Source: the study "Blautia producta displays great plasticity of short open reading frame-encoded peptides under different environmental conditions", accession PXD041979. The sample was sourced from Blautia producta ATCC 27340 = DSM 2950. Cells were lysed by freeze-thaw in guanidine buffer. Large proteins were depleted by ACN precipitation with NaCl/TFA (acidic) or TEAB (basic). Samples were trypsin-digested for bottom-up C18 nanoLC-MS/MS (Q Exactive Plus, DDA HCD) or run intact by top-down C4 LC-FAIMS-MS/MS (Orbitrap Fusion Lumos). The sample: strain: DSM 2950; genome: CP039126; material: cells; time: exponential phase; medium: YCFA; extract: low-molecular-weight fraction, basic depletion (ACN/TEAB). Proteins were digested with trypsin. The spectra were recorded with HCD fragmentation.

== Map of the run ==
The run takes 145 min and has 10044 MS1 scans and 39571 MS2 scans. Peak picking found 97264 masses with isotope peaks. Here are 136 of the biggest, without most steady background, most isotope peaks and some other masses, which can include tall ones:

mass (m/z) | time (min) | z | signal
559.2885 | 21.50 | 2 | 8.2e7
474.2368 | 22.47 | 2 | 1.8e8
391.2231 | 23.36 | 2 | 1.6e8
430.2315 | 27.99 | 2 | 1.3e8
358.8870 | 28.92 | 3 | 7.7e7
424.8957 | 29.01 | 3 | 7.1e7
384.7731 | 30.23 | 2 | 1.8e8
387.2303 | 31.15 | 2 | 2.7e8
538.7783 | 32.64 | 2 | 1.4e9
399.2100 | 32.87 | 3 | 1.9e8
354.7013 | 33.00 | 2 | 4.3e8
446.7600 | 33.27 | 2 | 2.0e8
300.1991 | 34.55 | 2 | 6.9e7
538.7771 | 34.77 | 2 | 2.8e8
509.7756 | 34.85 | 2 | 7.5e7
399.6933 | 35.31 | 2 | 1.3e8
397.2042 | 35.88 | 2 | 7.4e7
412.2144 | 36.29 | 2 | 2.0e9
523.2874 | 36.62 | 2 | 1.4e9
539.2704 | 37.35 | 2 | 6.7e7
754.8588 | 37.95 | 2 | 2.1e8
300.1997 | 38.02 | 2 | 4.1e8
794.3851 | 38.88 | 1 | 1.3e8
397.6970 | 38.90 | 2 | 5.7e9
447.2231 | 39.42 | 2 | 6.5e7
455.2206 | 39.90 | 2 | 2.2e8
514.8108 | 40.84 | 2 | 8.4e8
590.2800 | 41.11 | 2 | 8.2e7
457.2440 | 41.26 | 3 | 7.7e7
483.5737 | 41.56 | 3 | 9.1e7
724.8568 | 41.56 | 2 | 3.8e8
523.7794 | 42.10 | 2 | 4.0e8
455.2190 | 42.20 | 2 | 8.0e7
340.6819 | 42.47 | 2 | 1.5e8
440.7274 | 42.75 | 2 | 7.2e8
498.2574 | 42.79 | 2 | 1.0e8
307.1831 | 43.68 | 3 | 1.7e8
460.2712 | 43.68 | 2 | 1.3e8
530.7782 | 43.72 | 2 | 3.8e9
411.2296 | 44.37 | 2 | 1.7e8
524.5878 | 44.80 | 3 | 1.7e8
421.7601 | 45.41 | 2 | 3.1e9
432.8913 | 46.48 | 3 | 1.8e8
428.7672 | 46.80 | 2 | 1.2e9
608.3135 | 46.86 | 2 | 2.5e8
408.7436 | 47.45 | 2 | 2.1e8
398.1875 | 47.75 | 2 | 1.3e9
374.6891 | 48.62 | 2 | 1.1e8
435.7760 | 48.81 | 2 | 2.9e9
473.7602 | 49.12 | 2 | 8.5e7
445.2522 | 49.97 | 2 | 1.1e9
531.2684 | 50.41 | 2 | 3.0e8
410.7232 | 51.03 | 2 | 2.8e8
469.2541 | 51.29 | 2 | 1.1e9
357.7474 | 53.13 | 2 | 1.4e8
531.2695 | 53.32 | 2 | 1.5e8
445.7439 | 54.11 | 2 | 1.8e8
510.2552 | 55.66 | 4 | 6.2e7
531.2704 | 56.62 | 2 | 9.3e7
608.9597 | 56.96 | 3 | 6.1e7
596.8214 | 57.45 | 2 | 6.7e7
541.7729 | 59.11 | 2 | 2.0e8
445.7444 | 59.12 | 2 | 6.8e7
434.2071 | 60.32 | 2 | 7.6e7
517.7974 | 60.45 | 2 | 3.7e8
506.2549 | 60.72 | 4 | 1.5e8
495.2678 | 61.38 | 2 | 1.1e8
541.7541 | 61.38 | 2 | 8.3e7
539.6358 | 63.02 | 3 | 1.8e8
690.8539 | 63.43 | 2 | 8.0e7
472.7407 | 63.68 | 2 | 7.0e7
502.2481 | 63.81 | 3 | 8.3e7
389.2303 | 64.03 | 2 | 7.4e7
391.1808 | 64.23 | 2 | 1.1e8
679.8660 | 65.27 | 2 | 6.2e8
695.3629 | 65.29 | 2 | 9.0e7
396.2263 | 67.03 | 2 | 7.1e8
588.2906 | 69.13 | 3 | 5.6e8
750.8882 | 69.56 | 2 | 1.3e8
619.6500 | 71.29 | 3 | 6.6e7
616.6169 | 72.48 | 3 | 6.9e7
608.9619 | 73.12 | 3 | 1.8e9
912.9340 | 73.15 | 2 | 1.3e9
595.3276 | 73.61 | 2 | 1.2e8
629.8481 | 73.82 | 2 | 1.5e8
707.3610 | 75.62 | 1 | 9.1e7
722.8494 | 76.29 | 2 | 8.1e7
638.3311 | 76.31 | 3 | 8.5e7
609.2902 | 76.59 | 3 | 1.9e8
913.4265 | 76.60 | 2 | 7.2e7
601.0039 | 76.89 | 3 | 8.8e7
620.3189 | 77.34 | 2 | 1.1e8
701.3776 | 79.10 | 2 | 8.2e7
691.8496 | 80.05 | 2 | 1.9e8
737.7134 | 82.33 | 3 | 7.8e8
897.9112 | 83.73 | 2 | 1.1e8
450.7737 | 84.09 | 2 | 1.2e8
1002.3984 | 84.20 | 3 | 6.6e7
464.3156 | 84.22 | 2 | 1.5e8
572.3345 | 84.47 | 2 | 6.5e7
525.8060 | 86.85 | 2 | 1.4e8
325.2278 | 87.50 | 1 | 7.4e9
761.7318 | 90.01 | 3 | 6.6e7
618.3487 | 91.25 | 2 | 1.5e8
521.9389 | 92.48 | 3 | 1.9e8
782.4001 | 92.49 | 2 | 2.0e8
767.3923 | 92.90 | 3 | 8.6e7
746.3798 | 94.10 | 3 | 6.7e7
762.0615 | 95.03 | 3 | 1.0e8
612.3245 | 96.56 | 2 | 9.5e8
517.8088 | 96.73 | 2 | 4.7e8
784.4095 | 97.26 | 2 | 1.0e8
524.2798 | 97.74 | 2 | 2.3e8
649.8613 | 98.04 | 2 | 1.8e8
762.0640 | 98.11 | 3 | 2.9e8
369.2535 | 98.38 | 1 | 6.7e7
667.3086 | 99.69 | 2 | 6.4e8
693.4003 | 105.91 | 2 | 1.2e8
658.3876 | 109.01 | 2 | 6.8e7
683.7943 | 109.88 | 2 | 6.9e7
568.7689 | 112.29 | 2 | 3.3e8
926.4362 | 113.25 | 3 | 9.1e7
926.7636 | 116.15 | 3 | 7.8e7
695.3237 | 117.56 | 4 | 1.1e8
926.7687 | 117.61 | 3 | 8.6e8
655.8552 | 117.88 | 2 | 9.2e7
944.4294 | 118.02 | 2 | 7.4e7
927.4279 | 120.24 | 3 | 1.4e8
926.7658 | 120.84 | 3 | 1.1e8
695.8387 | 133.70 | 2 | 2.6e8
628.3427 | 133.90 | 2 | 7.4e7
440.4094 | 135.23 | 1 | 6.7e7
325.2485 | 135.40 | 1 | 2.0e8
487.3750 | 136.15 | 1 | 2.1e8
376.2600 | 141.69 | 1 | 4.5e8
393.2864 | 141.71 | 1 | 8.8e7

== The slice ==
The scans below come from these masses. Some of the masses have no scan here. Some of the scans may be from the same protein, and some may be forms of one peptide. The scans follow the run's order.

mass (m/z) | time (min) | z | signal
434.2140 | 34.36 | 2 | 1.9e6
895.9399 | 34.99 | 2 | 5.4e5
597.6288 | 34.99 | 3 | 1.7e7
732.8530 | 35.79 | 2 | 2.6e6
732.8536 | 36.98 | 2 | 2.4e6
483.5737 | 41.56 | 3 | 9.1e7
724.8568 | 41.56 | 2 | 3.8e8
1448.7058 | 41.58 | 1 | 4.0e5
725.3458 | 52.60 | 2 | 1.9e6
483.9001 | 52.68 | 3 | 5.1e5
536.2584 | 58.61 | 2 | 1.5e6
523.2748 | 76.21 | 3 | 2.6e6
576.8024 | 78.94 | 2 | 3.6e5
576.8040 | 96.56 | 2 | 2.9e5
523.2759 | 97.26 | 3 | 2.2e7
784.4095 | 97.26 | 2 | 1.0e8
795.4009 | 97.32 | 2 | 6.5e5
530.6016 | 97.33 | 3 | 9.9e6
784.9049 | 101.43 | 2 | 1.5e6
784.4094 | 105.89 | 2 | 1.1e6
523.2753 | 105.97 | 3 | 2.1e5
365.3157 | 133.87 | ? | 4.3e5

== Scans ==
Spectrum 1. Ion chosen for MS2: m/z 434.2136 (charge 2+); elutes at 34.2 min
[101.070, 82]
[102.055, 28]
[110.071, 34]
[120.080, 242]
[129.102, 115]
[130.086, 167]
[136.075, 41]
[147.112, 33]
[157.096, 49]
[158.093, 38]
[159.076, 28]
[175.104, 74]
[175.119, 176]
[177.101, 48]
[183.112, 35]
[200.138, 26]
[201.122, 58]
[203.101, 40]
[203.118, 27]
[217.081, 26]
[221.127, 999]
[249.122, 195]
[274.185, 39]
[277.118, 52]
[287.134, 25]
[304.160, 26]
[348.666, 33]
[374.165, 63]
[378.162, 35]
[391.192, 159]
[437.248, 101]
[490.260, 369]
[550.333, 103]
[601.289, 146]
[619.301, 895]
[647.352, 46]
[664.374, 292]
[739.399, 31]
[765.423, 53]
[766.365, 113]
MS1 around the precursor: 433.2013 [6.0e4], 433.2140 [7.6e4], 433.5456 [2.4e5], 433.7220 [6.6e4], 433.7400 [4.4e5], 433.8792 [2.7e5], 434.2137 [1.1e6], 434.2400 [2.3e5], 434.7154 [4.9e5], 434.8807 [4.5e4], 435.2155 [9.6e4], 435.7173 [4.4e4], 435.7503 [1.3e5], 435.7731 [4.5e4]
Shortlist:
* TFEVSER	99%
From: HU family DNA-binding protein (GXM18_22690, A0ABX6JHC0)
Interpreted peaks: 175.119 is y1 | 304.160 is y2 | 391.192 is y3 | 490.260 is y4 | 619.301 is y5 | 766.365 is y6 | 249.122 is b2 | 378.162 is b3 | 158.093 is y1-NH3 | 287.134 is y2-NH3 | 374.165 is y3-NH3 | 601.289 is y5-H2O | 221.127 is a2 | 217.081 is int(SE) | 277.118 is int(FE) | 102.055 is E immonium | 120.080 is F immonium

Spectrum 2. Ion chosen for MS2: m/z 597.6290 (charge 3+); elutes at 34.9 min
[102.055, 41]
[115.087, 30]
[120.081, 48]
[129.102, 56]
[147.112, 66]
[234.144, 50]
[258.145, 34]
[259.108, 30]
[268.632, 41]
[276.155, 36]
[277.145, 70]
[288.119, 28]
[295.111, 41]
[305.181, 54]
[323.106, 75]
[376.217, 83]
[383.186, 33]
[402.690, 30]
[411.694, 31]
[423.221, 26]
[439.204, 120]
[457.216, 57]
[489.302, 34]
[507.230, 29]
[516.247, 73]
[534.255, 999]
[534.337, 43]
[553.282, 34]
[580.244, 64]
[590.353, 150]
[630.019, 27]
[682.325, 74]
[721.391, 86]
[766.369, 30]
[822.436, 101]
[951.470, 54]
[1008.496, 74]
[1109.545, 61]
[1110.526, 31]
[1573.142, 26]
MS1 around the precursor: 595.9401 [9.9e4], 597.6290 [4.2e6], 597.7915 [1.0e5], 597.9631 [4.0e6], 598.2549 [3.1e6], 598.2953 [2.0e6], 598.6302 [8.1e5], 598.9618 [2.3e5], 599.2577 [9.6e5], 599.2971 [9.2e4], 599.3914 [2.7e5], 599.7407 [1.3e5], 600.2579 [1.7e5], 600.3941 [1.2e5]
Shortlist:
* EGRNPQTGETMTIAASK	99%
From: HU family DNA-binding protein (GXM18_22690, A0ABX6JHC0)
Interpreted peaks: 147.112 is y1 | 234.144 is y2 | 305.181 is y3 | 376.217 is y4 | 489.302 is y5 | 590.353 is y6 | 721.391 is y7 | 822.436 is y8 | 951.470 is y9 | 1008.496 is y10 | 1109.545 is y11 | 457.216 is b4 | 682.325 is b6 | 129.102 is y1-H2O | 439.204 is b4-H2O | 268.632 is b5-H2O++ | 383.186 is b7-H2O++ | 411.694 is b8-H2O++ | 102.055 is a1 | 288.119 is int(TGE)

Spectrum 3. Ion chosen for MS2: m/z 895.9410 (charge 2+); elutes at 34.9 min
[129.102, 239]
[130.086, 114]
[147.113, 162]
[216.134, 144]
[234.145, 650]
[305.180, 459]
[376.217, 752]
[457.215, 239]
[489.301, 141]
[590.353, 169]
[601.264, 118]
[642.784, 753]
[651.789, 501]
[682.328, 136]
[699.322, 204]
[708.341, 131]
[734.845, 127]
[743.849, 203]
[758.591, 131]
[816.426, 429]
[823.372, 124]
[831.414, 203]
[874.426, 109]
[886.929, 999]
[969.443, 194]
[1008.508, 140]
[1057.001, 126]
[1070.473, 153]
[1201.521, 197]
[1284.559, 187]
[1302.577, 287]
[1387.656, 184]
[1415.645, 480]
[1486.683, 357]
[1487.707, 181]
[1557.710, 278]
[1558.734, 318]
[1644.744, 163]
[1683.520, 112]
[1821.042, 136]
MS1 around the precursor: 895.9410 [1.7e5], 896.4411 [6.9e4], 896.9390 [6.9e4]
Same neutral mass as scan 2, in a different charge state and at about the same time. Shared peaks include scan 2's b6, y1, y2, y3, y4, y5, y6 and y10.
Shortlist:
* EGRNPQTGETMTIAASK	99%
From: HU family DNA-binding protein (GXM18_22690, A0ABX6JHC0)
Interpreted peaks: 147.113 is y1 | 234.145 is y2 | 305.180 is y3 | 376.217 is y4 | 489.301 is y5 | 590.353 is y6 | 1008.508 is y10 | 831.414 is y16++ | 457.215 is b4 | 682.328 is b6 | 969.443 is b9 | 1070.473 is b10 | 1201.521 is b11 | 601.264 is b11++ | 1302.577 is b12 | 651.789 is b12++ | 1415.645 is b13 | 708.341 is b13++ | 1486.683 is b14 | 743.849 is b14++ | 1557.710 is b15 | 1644.744 is b16 | 129.102 is y1-H2O | 130.086 is y1-NH3 | 216.134 is y2-H2O | 823.372 is b8-NH3 | 1284.559 is b12-H2O | 642.784 is b12-H2O++ | 699.322 is b13-H2O++ | 734.845 is b14-H2O++ | 1387.656 is a13 | 886.929 is parent-H2O++

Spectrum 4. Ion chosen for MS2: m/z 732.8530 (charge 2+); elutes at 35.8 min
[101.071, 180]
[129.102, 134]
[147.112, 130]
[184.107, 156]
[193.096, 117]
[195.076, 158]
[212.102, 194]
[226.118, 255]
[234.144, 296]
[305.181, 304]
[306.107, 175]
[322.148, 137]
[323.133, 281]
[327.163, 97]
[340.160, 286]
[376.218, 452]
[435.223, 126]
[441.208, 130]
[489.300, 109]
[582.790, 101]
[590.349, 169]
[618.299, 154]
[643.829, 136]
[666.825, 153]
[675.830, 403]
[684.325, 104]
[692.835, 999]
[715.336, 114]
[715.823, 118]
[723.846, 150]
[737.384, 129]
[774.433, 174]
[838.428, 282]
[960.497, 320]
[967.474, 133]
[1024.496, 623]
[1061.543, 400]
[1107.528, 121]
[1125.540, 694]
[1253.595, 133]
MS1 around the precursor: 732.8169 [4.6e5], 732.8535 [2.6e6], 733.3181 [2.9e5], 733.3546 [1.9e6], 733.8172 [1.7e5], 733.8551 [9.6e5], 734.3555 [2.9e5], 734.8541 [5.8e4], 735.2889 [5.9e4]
Relative to scan 2, the neutral mass is about 326.17 Da lighter. The peaks in common include scan 2's y1, y2, y3, y4, y5 and y6.
Shortlist:
* NPQTGETM(+15.99)TIAASK	99%
From: HU family DNA-binding protein (GXM18_22690, A0ABX6JHC0)
Interpreted peaks: 147.112 is y1 | 234.144 is y2 | 305.181 is y3 | 376.218 is y4 | 489.300 is y5 | 590.349 is y6 | 737.384 is y7 | 838.428 is y8 | 967.474 is y9 | 1024.496 is y10 | 1125.540 is y11 | 1253.595 is y12 | 675.830 is y13++ | 212.102 is b2 | 340.160 is b3 | 441.208 is b4 | 129.102 is y1-H2O | 774.433 is y8-CH4SO | 960.497 is y10-CH4SO | 1061.543 is y11-CH4SO | 1107.528 is y11-H2O | 618.299 is y12-H2O++ | 643.829 is y13-CH4SO++ | 666.825 is y13-H2O++ | 195.076 is b2-NH3 | 322.148 is b3-H2O | 323.133 is b3-NH3 | 184.107 is a2 | 723.846 is parent-H2O++ | 226.118 is int(PQ) | 327.163 is int(PQT) | 101.071 is Q immonium

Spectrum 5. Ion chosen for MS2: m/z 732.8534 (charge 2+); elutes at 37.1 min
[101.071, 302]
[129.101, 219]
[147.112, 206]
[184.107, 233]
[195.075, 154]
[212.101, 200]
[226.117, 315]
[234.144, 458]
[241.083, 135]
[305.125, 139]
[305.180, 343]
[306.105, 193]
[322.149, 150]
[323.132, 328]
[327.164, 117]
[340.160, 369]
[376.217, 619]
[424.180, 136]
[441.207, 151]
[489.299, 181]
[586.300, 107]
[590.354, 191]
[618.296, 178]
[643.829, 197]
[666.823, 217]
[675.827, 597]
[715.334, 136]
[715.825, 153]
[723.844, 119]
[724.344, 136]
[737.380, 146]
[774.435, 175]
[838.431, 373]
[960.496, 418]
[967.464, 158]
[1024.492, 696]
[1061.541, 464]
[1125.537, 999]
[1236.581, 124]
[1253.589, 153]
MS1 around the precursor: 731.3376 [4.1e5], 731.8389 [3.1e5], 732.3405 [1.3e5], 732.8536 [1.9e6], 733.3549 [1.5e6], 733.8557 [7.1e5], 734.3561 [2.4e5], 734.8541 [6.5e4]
The same precursor as scan 4. Shared peaks include scan 4's y5, y7, y8, y9, y10, y11, y12 and y13++.
Shortlist:
* NPQTGETM(+15.99)TIAASK	99%
From: HU family DNA-binding protein (GXM18_22690, A0ABX6JHC0)
Interpreted peaks: 147.112 is y1 | 234.144 is y2 | 305.180 is y3 | 376.217 is y4 | 489.299 is y5 | 737.380 is y7 | 838.431 is y8 | 967.464 is y9 | 1024.492 is y10 | 1125.537 is y11 | 1253.589 is y12 | 675.827 is y13++ | 212.101 is b2 | 340.160 is b3 | 441.207 is b4 | 129.101 is y1-H2O | 774.435 is y8-CH4SO | 960.496 is y10-CH4SO | 1061.541 is y11-CH4SO | 618.296 is y12-H2O++ | 643.829 is y13-CH4SO++ | 666.823 is y13-H2O++ | 195.075 is b2-NH3 | 322.149 is b3-H2O | 323.132 is b3-NH3 | 424.180 is b4-NH3 | 184.107 is a2 | 723.844 is parent-H2O++ | 226.117 is int(PQ) | 327.164 is int(PQT) | 101.071 is Q immonium | 724.344 is parent-H2O++ isotope

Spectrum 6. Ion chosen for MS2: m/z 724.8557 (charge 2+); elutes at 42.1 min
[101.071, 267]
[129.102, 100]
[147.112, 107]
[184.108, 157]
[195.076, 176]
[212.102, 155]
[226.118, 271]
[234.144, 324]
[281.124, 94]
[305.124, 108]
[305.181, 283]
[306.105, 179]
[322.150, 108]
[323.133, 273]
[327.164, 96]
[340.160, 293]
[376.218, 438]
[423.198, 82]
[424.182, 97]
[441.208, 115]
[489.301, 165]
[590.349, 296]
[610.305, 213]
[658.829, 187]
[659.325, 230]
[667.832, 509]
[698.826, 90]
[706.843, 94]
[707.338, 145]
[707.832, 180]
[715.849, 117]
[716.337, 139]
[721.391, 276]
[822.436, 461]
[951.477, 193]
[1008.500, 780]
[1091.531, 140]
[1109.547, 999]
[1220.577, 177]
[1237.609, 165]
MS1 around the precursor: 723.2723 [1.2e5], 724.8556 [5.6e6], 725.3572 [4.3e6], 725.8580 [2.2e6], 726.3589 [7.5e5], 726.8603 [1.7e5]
Relative to scan 4, the neutral mass is about 15.99 Da lighter. Shared peaks include that scan's b3, b4, y1, y2, y3, y4, y5 and y6. Shifted by that mass: scan 4's y7 to 721.391, y8 to 822.436, y9 to 951.477, y10 to 1008.500, y11 to 1109.547.
Shortlist:
* NPQTGETMTIAASK	99%
From: HU family DNA-binding protein (GXM18_22690, A0ABX6JHC0)
Interpreted peaks: 147.112 is y1 | 234.144 is y2 | 305.181 is y3 | 376.218 is y4 | 489.301 is y5 | 590.349 is y6 | 721.391 is y7 | 822.436 is y8 | 951.477 is y9 | 1008.500 is y10 | 1109.547 is y11 | 1237.609 is y12 | 667.832 is y13++ | 212.102 is b2 | 340.160 is b3 | 441.208 is b4 | 129.102 is y1-H2O | 1091.531 is y11-H2O | 1220.577 is y12-NH3 | 610.305 is y12-H2O++ | 658.829 is y13-H2O++ | 659.325 is y13-NH3++ | 195.076 is b2-NH3 | 322.150 is b3-H2O | 323.133 is b3-NH3 | 423.198 is b4-H2O | 424.182 is b4-NH3 | 184.108 is a2 | 715.849 is parent-H2O++ | 716.337 is parent-NH3++ | 226.118 is int(PQ) | 327.164 is int(PQT) | 101.071 is Q immonium

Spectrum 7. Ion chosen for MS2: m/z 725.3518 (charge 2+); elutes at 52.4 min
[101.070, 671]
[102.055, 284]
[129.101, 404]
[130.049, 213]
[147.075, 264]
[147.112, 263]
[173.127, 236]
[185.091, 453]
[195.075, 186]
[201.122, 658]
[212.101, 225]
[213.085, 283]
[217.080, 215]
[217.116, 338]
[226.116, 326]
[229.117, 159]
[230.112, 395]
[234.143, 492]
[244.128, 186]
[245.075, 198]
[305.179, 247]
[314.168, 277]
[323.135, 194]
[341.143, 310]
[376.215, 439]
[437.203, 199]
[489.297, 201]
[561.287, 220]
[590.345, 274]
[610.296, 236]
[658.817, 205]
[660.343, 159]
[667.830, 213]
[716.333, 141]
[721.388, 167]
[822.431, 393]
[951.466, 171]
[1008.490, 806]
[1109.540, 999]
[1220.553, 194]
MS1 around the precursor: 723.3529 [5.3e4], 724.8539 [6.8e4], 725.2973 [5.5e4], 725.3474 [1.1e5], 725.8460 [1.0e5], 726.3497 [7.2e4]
Relative to scan 6, the neutral mass is about 0.99 Da heavier. Recurring here: scan 6's y5, y6, y7, y8, y9, y10, y11 and y13++. Moved by the same mass: scan 6's b3 to 341.143.
Shortlist:
* N(+0.98)PQTGETMTIAASK	85%
* NPQ(+0.98)TGETMTIAASK	5%
* NPQTGETMTIAASK isolated at M+1	5%
From: HU family DNA-binding protein (GXM18_22690, A0ABX6JHC0)
Interpreted peaks, assuming the first: 147.112 is y1 | 234.143 is y2 | 305.179 is y3 | 376.215 is y4 | 489.297 is y5 | 590.345 is y6 | 721.388 is y7 | 822.431 is y8 | 951.466 is y9 | 1008.490 is y10 | 1109.540 is y11 | 667.830 is y13++ | 213.085 is b2 | 341.143 is b3 | 129.101 is y1-H2O | 217.116 is y2-NH3 | 610.296 is y12-H2O++ | 658.817 is y13-H2O++ | 195.075 is b2-H2O | 323.135 is b3-H2O | 185.091 is a2 | 716.333 is parent-H2O++ | 212.101 is int(QT-H2O) | 226.116 is int(PQ) | 230.112 is int(QT) | 101.070 is Q immonium | 102.055 is E immonium

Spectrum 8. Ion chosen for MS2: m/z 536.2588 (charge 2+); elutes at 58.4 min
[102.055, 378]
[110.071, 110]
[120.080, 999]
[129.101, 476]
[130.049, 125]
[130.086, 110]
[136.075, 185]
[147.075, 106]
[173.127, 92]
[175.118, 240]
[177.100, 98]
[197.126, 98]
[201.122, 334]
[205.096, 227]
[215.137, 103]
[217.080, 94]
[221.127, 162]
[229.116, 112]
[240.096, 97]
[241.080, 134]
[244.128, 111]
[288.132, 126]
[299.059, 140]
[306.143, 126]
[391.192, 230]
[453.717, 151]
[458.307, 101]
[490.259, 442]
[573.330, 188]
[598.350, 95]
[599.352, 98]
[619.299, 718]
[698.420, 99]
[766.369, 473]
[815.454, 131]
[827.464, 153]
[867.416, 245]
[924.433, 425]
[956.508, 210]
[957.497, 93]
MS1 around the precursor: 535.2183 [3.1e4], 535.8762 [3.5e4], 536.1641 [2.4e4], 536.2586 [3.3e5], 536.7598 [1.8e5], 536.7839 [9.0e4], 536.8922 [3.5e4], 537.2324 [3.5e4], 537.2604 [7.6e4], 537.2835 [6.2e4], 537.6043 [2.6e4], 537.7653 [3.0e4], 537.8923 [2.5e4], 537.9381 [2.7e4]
Compared with scan 1, the neutral mass is about 204.09 Da heavier. Shared peaks include scan 1's y1, y3, y4, y5 and y6.
Shortlist:
* FGTFEVSER	99%
From: HU family DNA-binding protein (GXM18_22690, A0ABX6JHC0)
Interpreted peaks: 175.118 is y1 | 391.192 is y3 | 490.259 is y4 | 619.299 is y5 | 766.369 is y6 | 867.416 is y7 | 924.433 is y8 | 205.096 is b2 | 306.143 is b3 | 453.717 is y8-H2O++ | 288.132 is b3-H2O | 177.100 is a2 | 201.122 is int(EV-CO) | 217.080 is int(SE) | 229.116 is int(EV) | 102.055 is E immonium | 120.080 is F immonium

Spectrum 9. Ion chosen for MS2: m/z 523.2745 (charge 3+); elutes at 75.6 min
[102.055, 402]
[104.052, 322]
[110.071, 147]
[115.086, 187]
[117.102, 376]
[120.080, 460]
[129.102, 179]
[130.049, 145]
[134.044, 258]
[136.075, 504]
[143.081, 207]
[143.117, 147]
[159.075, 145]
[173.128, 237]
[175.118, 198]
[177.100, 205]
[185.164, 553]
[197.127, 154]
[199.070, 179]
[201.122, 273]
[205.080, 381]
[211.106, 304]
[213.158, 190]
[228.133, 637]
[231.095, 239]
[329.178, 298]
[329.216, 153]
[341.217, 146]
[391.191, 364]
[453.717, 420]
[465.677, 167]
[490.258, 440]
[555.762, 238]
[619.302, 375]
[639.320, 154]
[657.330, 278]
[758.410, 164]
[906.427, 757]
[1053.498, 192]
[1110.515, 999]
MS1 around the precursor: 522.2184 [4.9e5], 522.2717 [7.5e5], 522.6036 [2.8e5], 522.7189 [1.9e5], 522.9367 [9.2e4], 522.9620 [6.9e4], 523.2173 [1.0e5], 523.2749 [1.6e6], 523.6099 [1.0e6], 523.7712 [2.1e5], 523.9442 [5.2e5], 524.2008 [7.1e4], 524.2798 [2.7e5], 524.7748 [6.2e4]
Compared with scan 8, the neutral mass is about 496.30 Da heavier. Recurring here: that scan's y1, y3, y4 and y5.
Shortlist:
* VQLVGFGTFEVSER	90%
From: HU family DNA-binding protein (GXM18_22690, A0ABX6JHC0)
Interpreted peaks: 175.118 is y1 | 391.191 is y3 | 490.258 is y4 | 619.302 is y5 | 228.133 is b2 | 341.217 is b3 | 906.427 is y8-H2O | 453.717 is y8-H2O++ | 1053.498 is y9-H2O | 1110.515 is y10-H2O | 555.762 is y10-H2O++ | 211.106 is b2-NH3 | 159.075 is int(GT) | 185.164 is int(LV-CO) | 213.158 is int(LV) | 102.055 is E immonium | 120.080 is F immonium

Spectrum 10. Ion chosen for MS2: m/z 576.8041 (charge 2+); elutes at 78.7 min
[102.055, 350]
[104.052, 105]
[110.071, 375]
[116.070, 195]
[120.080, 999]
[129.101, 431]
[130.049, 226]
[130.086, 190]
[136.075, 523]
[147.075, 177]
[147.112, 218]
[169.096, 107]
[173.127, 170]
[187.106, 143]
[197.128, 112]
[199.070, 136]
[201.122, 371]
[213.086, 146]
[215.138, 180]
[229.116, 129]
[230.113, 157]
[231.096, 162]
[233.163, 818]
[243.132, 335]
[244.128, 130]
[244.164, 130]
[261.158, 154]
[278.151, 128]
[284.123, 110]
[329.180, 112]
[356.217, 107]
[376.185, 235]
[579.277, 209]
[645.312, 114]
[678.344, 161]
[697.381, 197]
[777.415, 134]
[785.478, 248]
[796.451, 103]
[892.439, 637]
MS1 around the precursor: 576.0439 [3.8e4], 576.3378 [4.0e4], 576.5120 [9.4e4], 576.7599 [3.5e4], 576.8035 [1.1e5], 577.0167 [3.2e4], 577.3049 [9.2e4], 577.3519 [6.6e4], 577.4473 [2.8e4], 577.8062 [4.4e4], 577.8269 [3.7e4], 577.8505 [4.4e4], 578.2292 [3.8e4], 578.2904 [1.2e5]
Shortlist:
* FIDVVTAEMK	99%
From: HU family DNA-binding protein (GXM18_22690, A0ABX6JHC0)
Interpreted peaks: 147.112 is y1 | 278.151 is y2 | 579.277 is y5 | 678.344 is y6 | 777.415 is y7 | 892.439 is y8 | 261.158 is b2 | 376.185 is b3 | 129.101 is y1-H2O | 130.086 is y1-NH3 | 233.163 is a2 | 173.127 is int(VT-CO) | 201.122 is int(VT) | 229.116 is int(ID) | 102.055 is E immonium | 104.052 is M immonium | 120.080 is F immonium

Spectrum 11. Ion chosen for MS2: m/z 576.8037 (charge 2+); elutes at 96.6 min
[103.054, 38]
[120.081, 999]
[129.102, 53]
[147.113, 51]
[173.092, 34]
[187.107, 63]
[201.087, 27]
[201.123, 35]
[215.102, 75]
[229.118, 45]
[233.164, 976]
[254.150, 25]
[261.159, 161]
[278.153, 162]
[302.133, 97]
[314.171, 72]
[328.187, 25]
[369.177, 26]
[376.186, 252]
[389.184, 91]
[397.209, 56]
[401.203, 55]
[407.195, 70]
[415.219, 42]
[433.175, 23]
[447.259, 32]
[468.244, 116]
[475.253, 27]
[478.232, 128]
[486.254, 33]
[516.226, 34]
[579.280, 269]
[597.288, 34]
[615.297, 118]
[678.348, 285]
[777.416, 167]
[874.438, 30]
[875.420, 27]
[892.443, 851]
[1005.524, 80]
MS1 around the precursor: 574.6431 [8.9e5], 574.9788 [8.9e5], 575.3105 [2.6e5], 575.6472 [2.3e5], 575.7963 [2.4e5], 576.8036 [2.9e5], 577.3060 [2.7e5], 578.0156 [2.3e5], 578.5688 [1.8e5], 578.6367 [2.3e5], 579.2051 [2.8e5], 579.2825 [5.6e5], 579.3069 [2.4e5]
Same precursor as scan 10, but 18 min later. The peaks in common include scan 10's b2, b3, y1, y2, y5, y6, y7 and y8.
Shortlist:
* FIDVVTAEMK	99%
From: HU family DNA-binding protein (GXM18_22690, A0ABX6JHC0)
Interpreted peaks: 147.113 is y1 | 278.153 is y2 | 407.195 is y3 | 478.232 is y4 | 579.280 is y5 | 678.348 is y6 | 777.416 is y7 | 892.443 is y8 | 1005.524 is y9 | 261.159 is b2 | 376.186 is b3 | 475.253 is b4 | 129.102 is y1-H2O | 389.184 is y3-H2O | 874.438 is y8-H2O | 875.420 is y8-NH3 | 233.164 is a2 | 447.259 is a4 | 173.092 is int(TA) | 187.107 is int(DV-CO) | 201.087 is int(AE) | 201.123 is int(VT) | 215.102 is int(DV) | 229.118 is int(ID) | 302.133 is int(TAE) | 314.171 is int(DVV) | 328.187 is int(IDV) | 401.203 is int(VTAE) | 415.219 is int(DVVT) | 433.175 is int(TAEM) | 120.081 is F immonium

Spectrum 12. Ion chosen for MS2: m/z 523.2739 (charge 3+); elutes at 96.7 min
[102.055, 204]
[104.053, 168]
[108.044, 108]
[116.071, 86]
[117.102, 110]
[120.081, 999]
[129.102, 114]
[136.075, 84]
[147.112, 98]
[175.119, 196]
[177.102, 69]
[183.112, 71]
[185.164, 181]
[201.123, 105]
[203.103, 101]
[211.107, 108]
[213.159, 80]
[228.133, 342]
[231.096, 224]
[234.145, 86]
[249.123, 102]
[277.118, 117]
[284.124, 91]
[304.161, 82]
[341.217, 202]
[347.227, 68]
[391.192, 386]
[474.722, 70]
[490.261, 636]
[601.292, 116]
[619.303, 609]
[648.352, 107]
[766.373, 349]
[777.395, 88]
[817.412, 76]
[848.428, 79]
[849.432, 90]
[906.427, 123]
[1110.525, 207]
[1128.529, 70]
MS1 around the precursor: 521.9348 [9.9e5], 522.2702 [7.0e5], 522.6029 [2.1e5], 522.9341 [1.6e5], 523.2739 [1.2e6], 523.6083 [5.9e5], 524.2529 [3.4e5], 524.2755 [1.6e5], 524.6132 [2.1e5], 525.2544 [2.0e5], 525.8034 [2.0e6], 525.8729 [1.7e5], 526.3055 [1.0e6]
The same precursor as scan 9, but 21 min later. The peaks in common include scan 9's b2, b3, y1, y3, y4 and y5.
Shortlist:
* VQLVGFGTFEVSER	99%
From: HU family DNA-binding protein (GXM18_22690, A0ABX6JHC0)
Interpreted peaks: 175.119 is y1 | 304.161 is y2 | 391.192 is y3 | 490.261 is y4 | 619.303 is y5 | 766.373 is y6 | 1128.529 is y10 | 228.133 is b2 | 341.217 is b3 | 601.292 is y5-H2O | 906.427 is y8-H2O | 1110.525 is y10-H2O | 211.107 is b2-NH3 | 185.164 is int(LV-CO) | 213.159 is int(LV) | 249.123 is int(TF) | 277.118 is int(FE) | 102.055 is E immonium | 120.081 is F immonium
Likely also present: TELVAAMAEATELSK, 3+, precursor 521.94. Ions: 147.112 is y1 | 231.096 is b2 | 234.145 is y2 | 347.227 is y3 | 648.352 is y6 | 777.395 is y7 | 848.428 is y8

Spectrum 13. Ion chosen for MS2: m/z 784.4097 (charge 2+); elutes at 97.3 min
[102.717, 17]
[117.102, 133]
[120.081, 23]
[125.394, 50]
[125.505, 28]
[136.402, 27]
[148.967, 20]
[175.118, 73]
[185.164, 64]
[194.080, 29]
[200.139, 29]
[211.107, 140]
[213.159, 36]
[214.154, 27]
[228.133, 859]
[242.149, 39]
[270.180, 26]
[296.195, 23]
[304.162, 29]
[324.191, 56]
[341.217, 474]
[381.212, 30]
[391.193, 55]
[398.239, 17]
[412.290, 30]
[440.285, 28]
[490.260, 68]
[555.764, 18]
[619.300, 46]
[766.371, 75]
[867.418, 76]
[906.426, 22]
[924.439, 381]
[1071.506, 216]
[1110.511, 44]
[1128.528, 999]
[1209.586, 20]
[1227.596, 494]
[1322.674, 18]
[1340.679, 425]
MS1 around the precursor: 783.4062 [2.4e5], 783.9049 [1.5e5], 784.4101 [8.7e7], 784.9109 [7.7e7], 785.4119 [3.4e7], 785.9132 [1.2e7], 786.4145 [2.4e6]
Same neutral mass as scan 9, in a different charge state, but 22 min later. Shared peaks include scan 9's b2, b3, y1, y3, y4 and y5.
Shortlist:
* VQLVGFGTFEVSER	99%
From: HU family DNA-binding protein (GXM18_22690, A0ABX6JHC0)
Interpreted peaks: 175.118 is y1 | 304.162 is y2 | 391.193 is y3 | 490.260 is y4 | 619.300 is y5 | 766.371 is y6 | 867.418 is y7 | 924.439 is y8 | 1071.506 is y9 | 1128.528 is y10 | 1227.596 is y11 | 1340.679 is y12 | 228.133 is b2 | 341.217 is b3 | 440.285 is b4 | 906.426 is y8-H2O | 1110.511 is y10-H2O | 555.764 is y10-H2O++ | 1209.586 is y11-H2O | 1322.674 is y12-H2O | 211.107 is b2-NH3 | 324.191 is b3-NH3 | 200.139 is a2 | 412.290 is a4 | 185.164 is int(LV-CO) | 213.159 is int(LV) | 214.154 is int(QL-CO) | 242.149 is int(QL) | 270.180 is int(LVG) | 398.239 is int(QLVG) | 120.081 is F immonium

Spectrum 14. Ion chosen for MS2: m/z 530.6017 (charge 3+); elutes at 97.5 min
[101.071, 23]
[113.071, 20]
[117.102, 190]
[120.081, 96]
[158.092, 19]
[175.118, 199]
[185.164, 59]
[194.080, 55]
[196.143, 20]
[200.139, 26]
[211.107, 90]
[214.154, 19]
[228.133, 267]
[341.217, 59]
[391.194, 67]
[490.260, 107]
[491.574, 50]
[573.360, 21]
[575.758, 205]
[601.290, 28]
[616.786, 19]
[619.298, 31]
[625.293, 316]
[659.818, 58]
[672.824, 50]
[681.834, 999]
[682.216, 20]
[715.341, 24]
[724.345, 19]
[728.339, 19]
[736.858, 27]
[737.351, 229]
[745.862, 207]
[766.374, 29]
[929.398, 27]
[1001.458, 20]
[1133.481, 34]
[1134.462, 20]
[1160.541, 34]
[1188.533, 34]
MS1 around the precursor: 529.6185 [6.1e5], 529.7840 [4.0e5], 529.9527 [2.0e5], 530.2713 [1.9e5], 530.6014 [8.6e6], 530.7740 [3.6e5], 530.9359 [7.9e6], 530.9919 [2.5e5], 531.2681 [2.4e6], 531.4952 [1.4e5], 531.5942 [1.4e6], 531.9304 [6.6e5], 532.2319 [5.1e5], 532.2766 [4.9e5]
Shortlist: unassigned

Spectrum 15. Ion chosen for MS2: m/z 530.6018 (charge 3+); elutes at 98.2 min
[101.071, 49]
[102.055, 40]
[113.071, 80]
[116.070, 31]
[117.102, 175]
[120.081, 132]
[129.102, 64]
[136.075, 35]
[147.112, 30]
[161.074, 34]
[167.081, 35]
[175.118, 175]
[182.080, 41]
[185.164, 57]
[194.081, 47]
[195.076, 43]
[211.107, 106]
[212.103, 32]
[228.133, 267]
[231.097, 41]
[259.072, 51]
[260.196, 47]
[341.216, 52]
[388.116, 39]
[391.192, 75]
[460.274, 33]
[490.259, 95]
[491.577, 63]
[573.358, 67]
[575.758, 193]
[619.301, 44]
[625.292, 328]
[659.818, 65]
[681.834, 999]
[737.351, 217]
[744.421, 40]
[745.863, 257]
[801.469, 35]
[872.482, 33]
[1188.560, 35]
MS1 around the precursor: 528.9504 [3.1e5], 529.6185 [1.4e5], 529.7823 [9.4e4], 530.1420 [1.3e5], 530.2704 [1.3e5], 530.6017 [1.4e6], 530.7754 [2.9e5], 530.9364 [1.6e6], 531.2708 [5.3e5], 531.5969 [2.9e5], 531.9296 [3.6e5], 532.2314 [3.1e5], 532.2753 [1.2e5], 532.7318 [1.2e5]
Against scan 13, this peptide measures about 21.98 Da heavier. Recurring here: that scan's b2, b3, y1, y3 and y4.
Shortlist:
* VQLVGFGTFEVSER with a sodium ion in place of a proton (+21.982 Da) (unlocalised)	90%
From: HU family DNA-binding protein (GXM18_22690, A0ABX6JHC0)
Interpreted peaks: 175.118 is y1 | 391.192 is y3 | 490.259 is y4 | 575.758 is y10++ | 625.292 is y11++ | 681.834 is y12++ | 745.863 is y13++ | 228.133 is b2 | 341.216 is b3 | 737.351 is y13-NH3++ | 211.107 is b2-NH3 | 101.071 is Q immonium | 102.055 is E immonium | 120.081 is F immonium

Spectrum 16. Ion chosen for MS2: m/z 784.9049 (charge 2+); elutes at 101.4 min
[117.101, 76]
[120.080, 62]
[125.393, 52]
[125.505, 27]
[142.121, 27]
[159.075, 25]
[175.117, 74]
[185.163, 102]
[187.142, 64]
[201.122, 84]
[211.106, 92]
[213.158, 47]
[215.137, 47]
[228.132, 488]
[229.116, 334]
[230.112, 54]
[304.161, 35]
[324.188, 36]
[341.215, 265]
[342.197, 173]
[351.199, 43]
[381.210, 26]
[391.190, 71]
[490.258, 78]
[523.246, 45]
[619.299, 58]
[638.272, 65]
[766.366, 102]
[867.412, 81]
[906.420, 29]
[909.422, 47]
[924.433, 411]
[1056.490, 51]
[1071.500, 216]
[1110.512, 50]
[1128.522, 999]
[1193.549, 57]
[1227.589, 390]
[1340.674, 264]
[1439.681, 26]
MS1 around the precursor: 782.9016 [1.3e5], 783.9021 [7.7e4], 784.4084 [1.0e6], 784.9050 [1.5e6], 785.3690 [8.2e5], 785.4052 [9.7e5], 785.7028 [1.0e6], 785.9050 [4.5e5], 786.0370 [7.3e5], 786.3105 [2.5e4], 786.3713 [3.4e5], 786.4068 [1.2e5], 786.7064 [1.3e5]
Shortlist:
* VQLVGFGTFEVSER isolated at M+1	85%
From: HU family DNA-binding protein (GXM18_22690, A0ABX6JHC0)
Interpreted peaks: 175.117 is y1 | 304.161 is y2 | 391.190 is y3 | 490.258 is y4 | 619.299 is y5 | 766.366 is y6 | 867.412 is y7 | 924.433 is y8 | 1071.500 is y9 | 1128.522 is y10 | 1227.589 is y11 | 1340.674 is y12 | 228.132 is b2 | 341.215 is b3 | 906.420 is y8-H2O | 1110.512 is y10-H2O | 211.106 is b2-NH3 | 324.188 is b3-NH3 | 159.075 is int(GT) | 185.163 is int(LV-CO) | 201.122 is int(EV-CO) | 213.158 is int(LV) | 229.116 is int(EV) | 120.080 is F immonium

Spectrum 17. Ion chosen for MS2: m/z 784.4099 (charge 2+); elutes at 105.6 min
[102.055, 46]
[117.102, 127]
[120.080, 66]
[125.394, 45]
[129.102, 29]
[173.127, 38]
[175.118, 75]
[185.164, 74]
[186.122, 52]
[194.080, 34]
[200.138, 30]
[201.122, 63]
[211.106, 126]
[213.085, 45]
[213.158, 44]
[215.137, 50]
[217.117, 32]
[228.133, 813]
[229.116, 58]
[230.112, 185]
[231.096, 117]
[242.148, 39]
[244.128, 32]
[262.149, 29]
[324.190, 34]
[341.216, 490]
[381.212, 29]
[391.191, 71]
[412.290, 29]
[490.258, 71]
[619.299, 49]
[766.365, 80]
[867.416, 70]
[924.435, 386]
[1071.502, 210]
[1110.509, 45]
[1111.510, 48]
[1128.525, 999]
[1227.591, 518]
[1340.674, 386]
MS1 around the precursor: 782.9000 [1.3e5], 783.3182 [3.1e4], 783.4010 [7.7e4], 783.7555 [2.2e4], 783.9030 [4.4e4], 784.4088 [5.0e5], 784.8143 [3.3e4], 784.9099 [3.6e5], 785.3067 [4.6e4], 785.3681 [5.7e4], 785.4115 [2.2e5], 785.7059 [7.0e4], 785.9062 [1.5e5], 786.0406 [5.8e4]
Same precursor as scan 13, but 8 min later. The peaks in common include scan 13's y5, y6, y7, y8, y9, y10, y11 and y12.
Shortlist:
* VQLVGFGTFEVSER	99%
From: HU family DNA-binding protein (GXM18_22690, A0ABX6JHC0)
Interpreted peaks: 175.118 is y1 | 391.191 is y3 | 490.258 is y4 | 619.299 is y5 | 766.365 is y6 | 867.416 is y7 | 924.435 is y8 | 1071.502 is y9 | 1128.525 is y10 | 1227.591 is y11 | 1340.674 is y12 | 228.133 is b2 | 341.216 is b3 | 1110.509 is y10-H2O | 211.106 is b2-NH3 | 324.190 is b3-NH3 | 200.138 is a2 | 185.164 is int(LV-CO) | 201.122 is int(EV-CO) | 213.158 is int(LV) | 229.116 is int(EV) | 242.148 is int(QL) | 102.055 is E immonium | 120.080 is F immonium | 1111.510 is y10-H2O isotope

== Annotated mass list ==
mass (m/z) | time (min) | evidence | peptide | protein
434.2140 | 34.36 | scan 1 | TFEVSER | HU family DNA-binding protein (A0ABX6JHC0)
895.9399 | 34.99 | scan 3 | EGRNPQTGETMTIAASK | HU family DNA-binding protein (A0ABX6JHC0)
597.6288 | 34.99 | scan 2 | EGRNPQTGETMTIAASK | HU family DNA-binding protein (A0ABX6JHC0)
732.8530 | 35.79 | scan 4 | NPQTGETM(+15.99)TIAASK | HU family DNA-binding protein (A0ABX6JHC0)
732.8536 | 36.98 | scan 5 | NPQTGETM(+15.99)TIAASK | HU family DNA-binding protein (A0ABX6JHC0)
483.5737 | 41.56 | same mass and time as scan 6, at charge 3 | NPQTGETMTIAASK | HU family DNA-binding protein (A0ABX6JHC0)
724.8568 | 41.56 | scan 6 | NPQTGETMTIAASK | HU family DNA-binding protein (A0ABX6JHC0)
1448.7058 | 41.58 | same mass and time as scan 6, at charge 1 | NPQTGETMTIAASK | HU family DNA-binding protein (A0ABX6JHC0)
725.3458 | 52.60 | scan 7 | N(+0.98)PQTGETMTIAASK (modification uncertain) | HU family DNA-binding protein (A0ABX6JHC0)
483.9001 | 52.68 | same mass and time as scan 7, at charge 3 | N(+0.98)PQTGETMTIAASK (modification uncertain) | HU family DNA-binding protein (A0ABX6JHC0)
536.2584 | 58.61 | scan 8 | FGTFEVSER | HU family DNA-binding protein (A0ABX6JHC0)
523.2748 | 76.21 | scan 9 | VQLVGFGTFEVSER | HU family DNA-binding protein (A0ABX6JHC0)
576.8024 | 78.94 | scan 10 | FIDVVTAEMK | HU family DNA-binding protein (A0ABX6JHC0)
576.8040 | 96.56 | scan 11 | FIDVVTAEMK | HU family DNA-binding protein (A0ABX6JHC0)
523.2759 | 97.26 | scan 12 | VQLVGFGTFEVSER | HU family DNA-binding protein (A0ABX6JHC0)
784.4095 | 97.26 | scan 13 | VQLVGFGTFEVSER | HU family DNA-binding protein (A0ABX6JHC0)
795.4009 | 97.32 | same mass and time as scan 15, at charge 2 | VQLVGFGTFEVSER plus a sodium ion in place of a proton (+21.982 Da), site not determined | HU family DNA-binding protein (A0ABX6JHC0)
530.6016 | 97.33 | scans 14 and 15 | VQLVGFGTFEVSER with a sodium ion in place of a proton (+21.982 Da); the site is not settled | HU family DNA-binding protein (A0ABX6JHC0)
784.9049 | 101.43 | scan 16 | VQLVGFGTFEVSER isolated at M+1 | HU family DNA-binding protein (A0ABX6JHC0)
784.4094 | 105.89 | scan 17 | VQLVGFGTFEVSER | HU family DNA-binding protein (A0ABX6JHC0)
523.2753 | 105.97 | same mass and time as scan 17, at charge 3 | VQLVGFGTFEVSER | HU family DNA-binding protein (A0ABX6JHC0)
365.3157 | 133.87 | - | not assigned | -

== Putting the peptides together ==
- Scans 1, 2, 3, 4, 5, 6, 7, 8, 9, 10, 11, 12, 13, 15, 16 and 17: 6 peptides of HU family DNA-binding protein (GXM18_22690, A0ABX6JHC0). These scans cover residues 28-37, 42-55 and 59-75 of its 91 residues.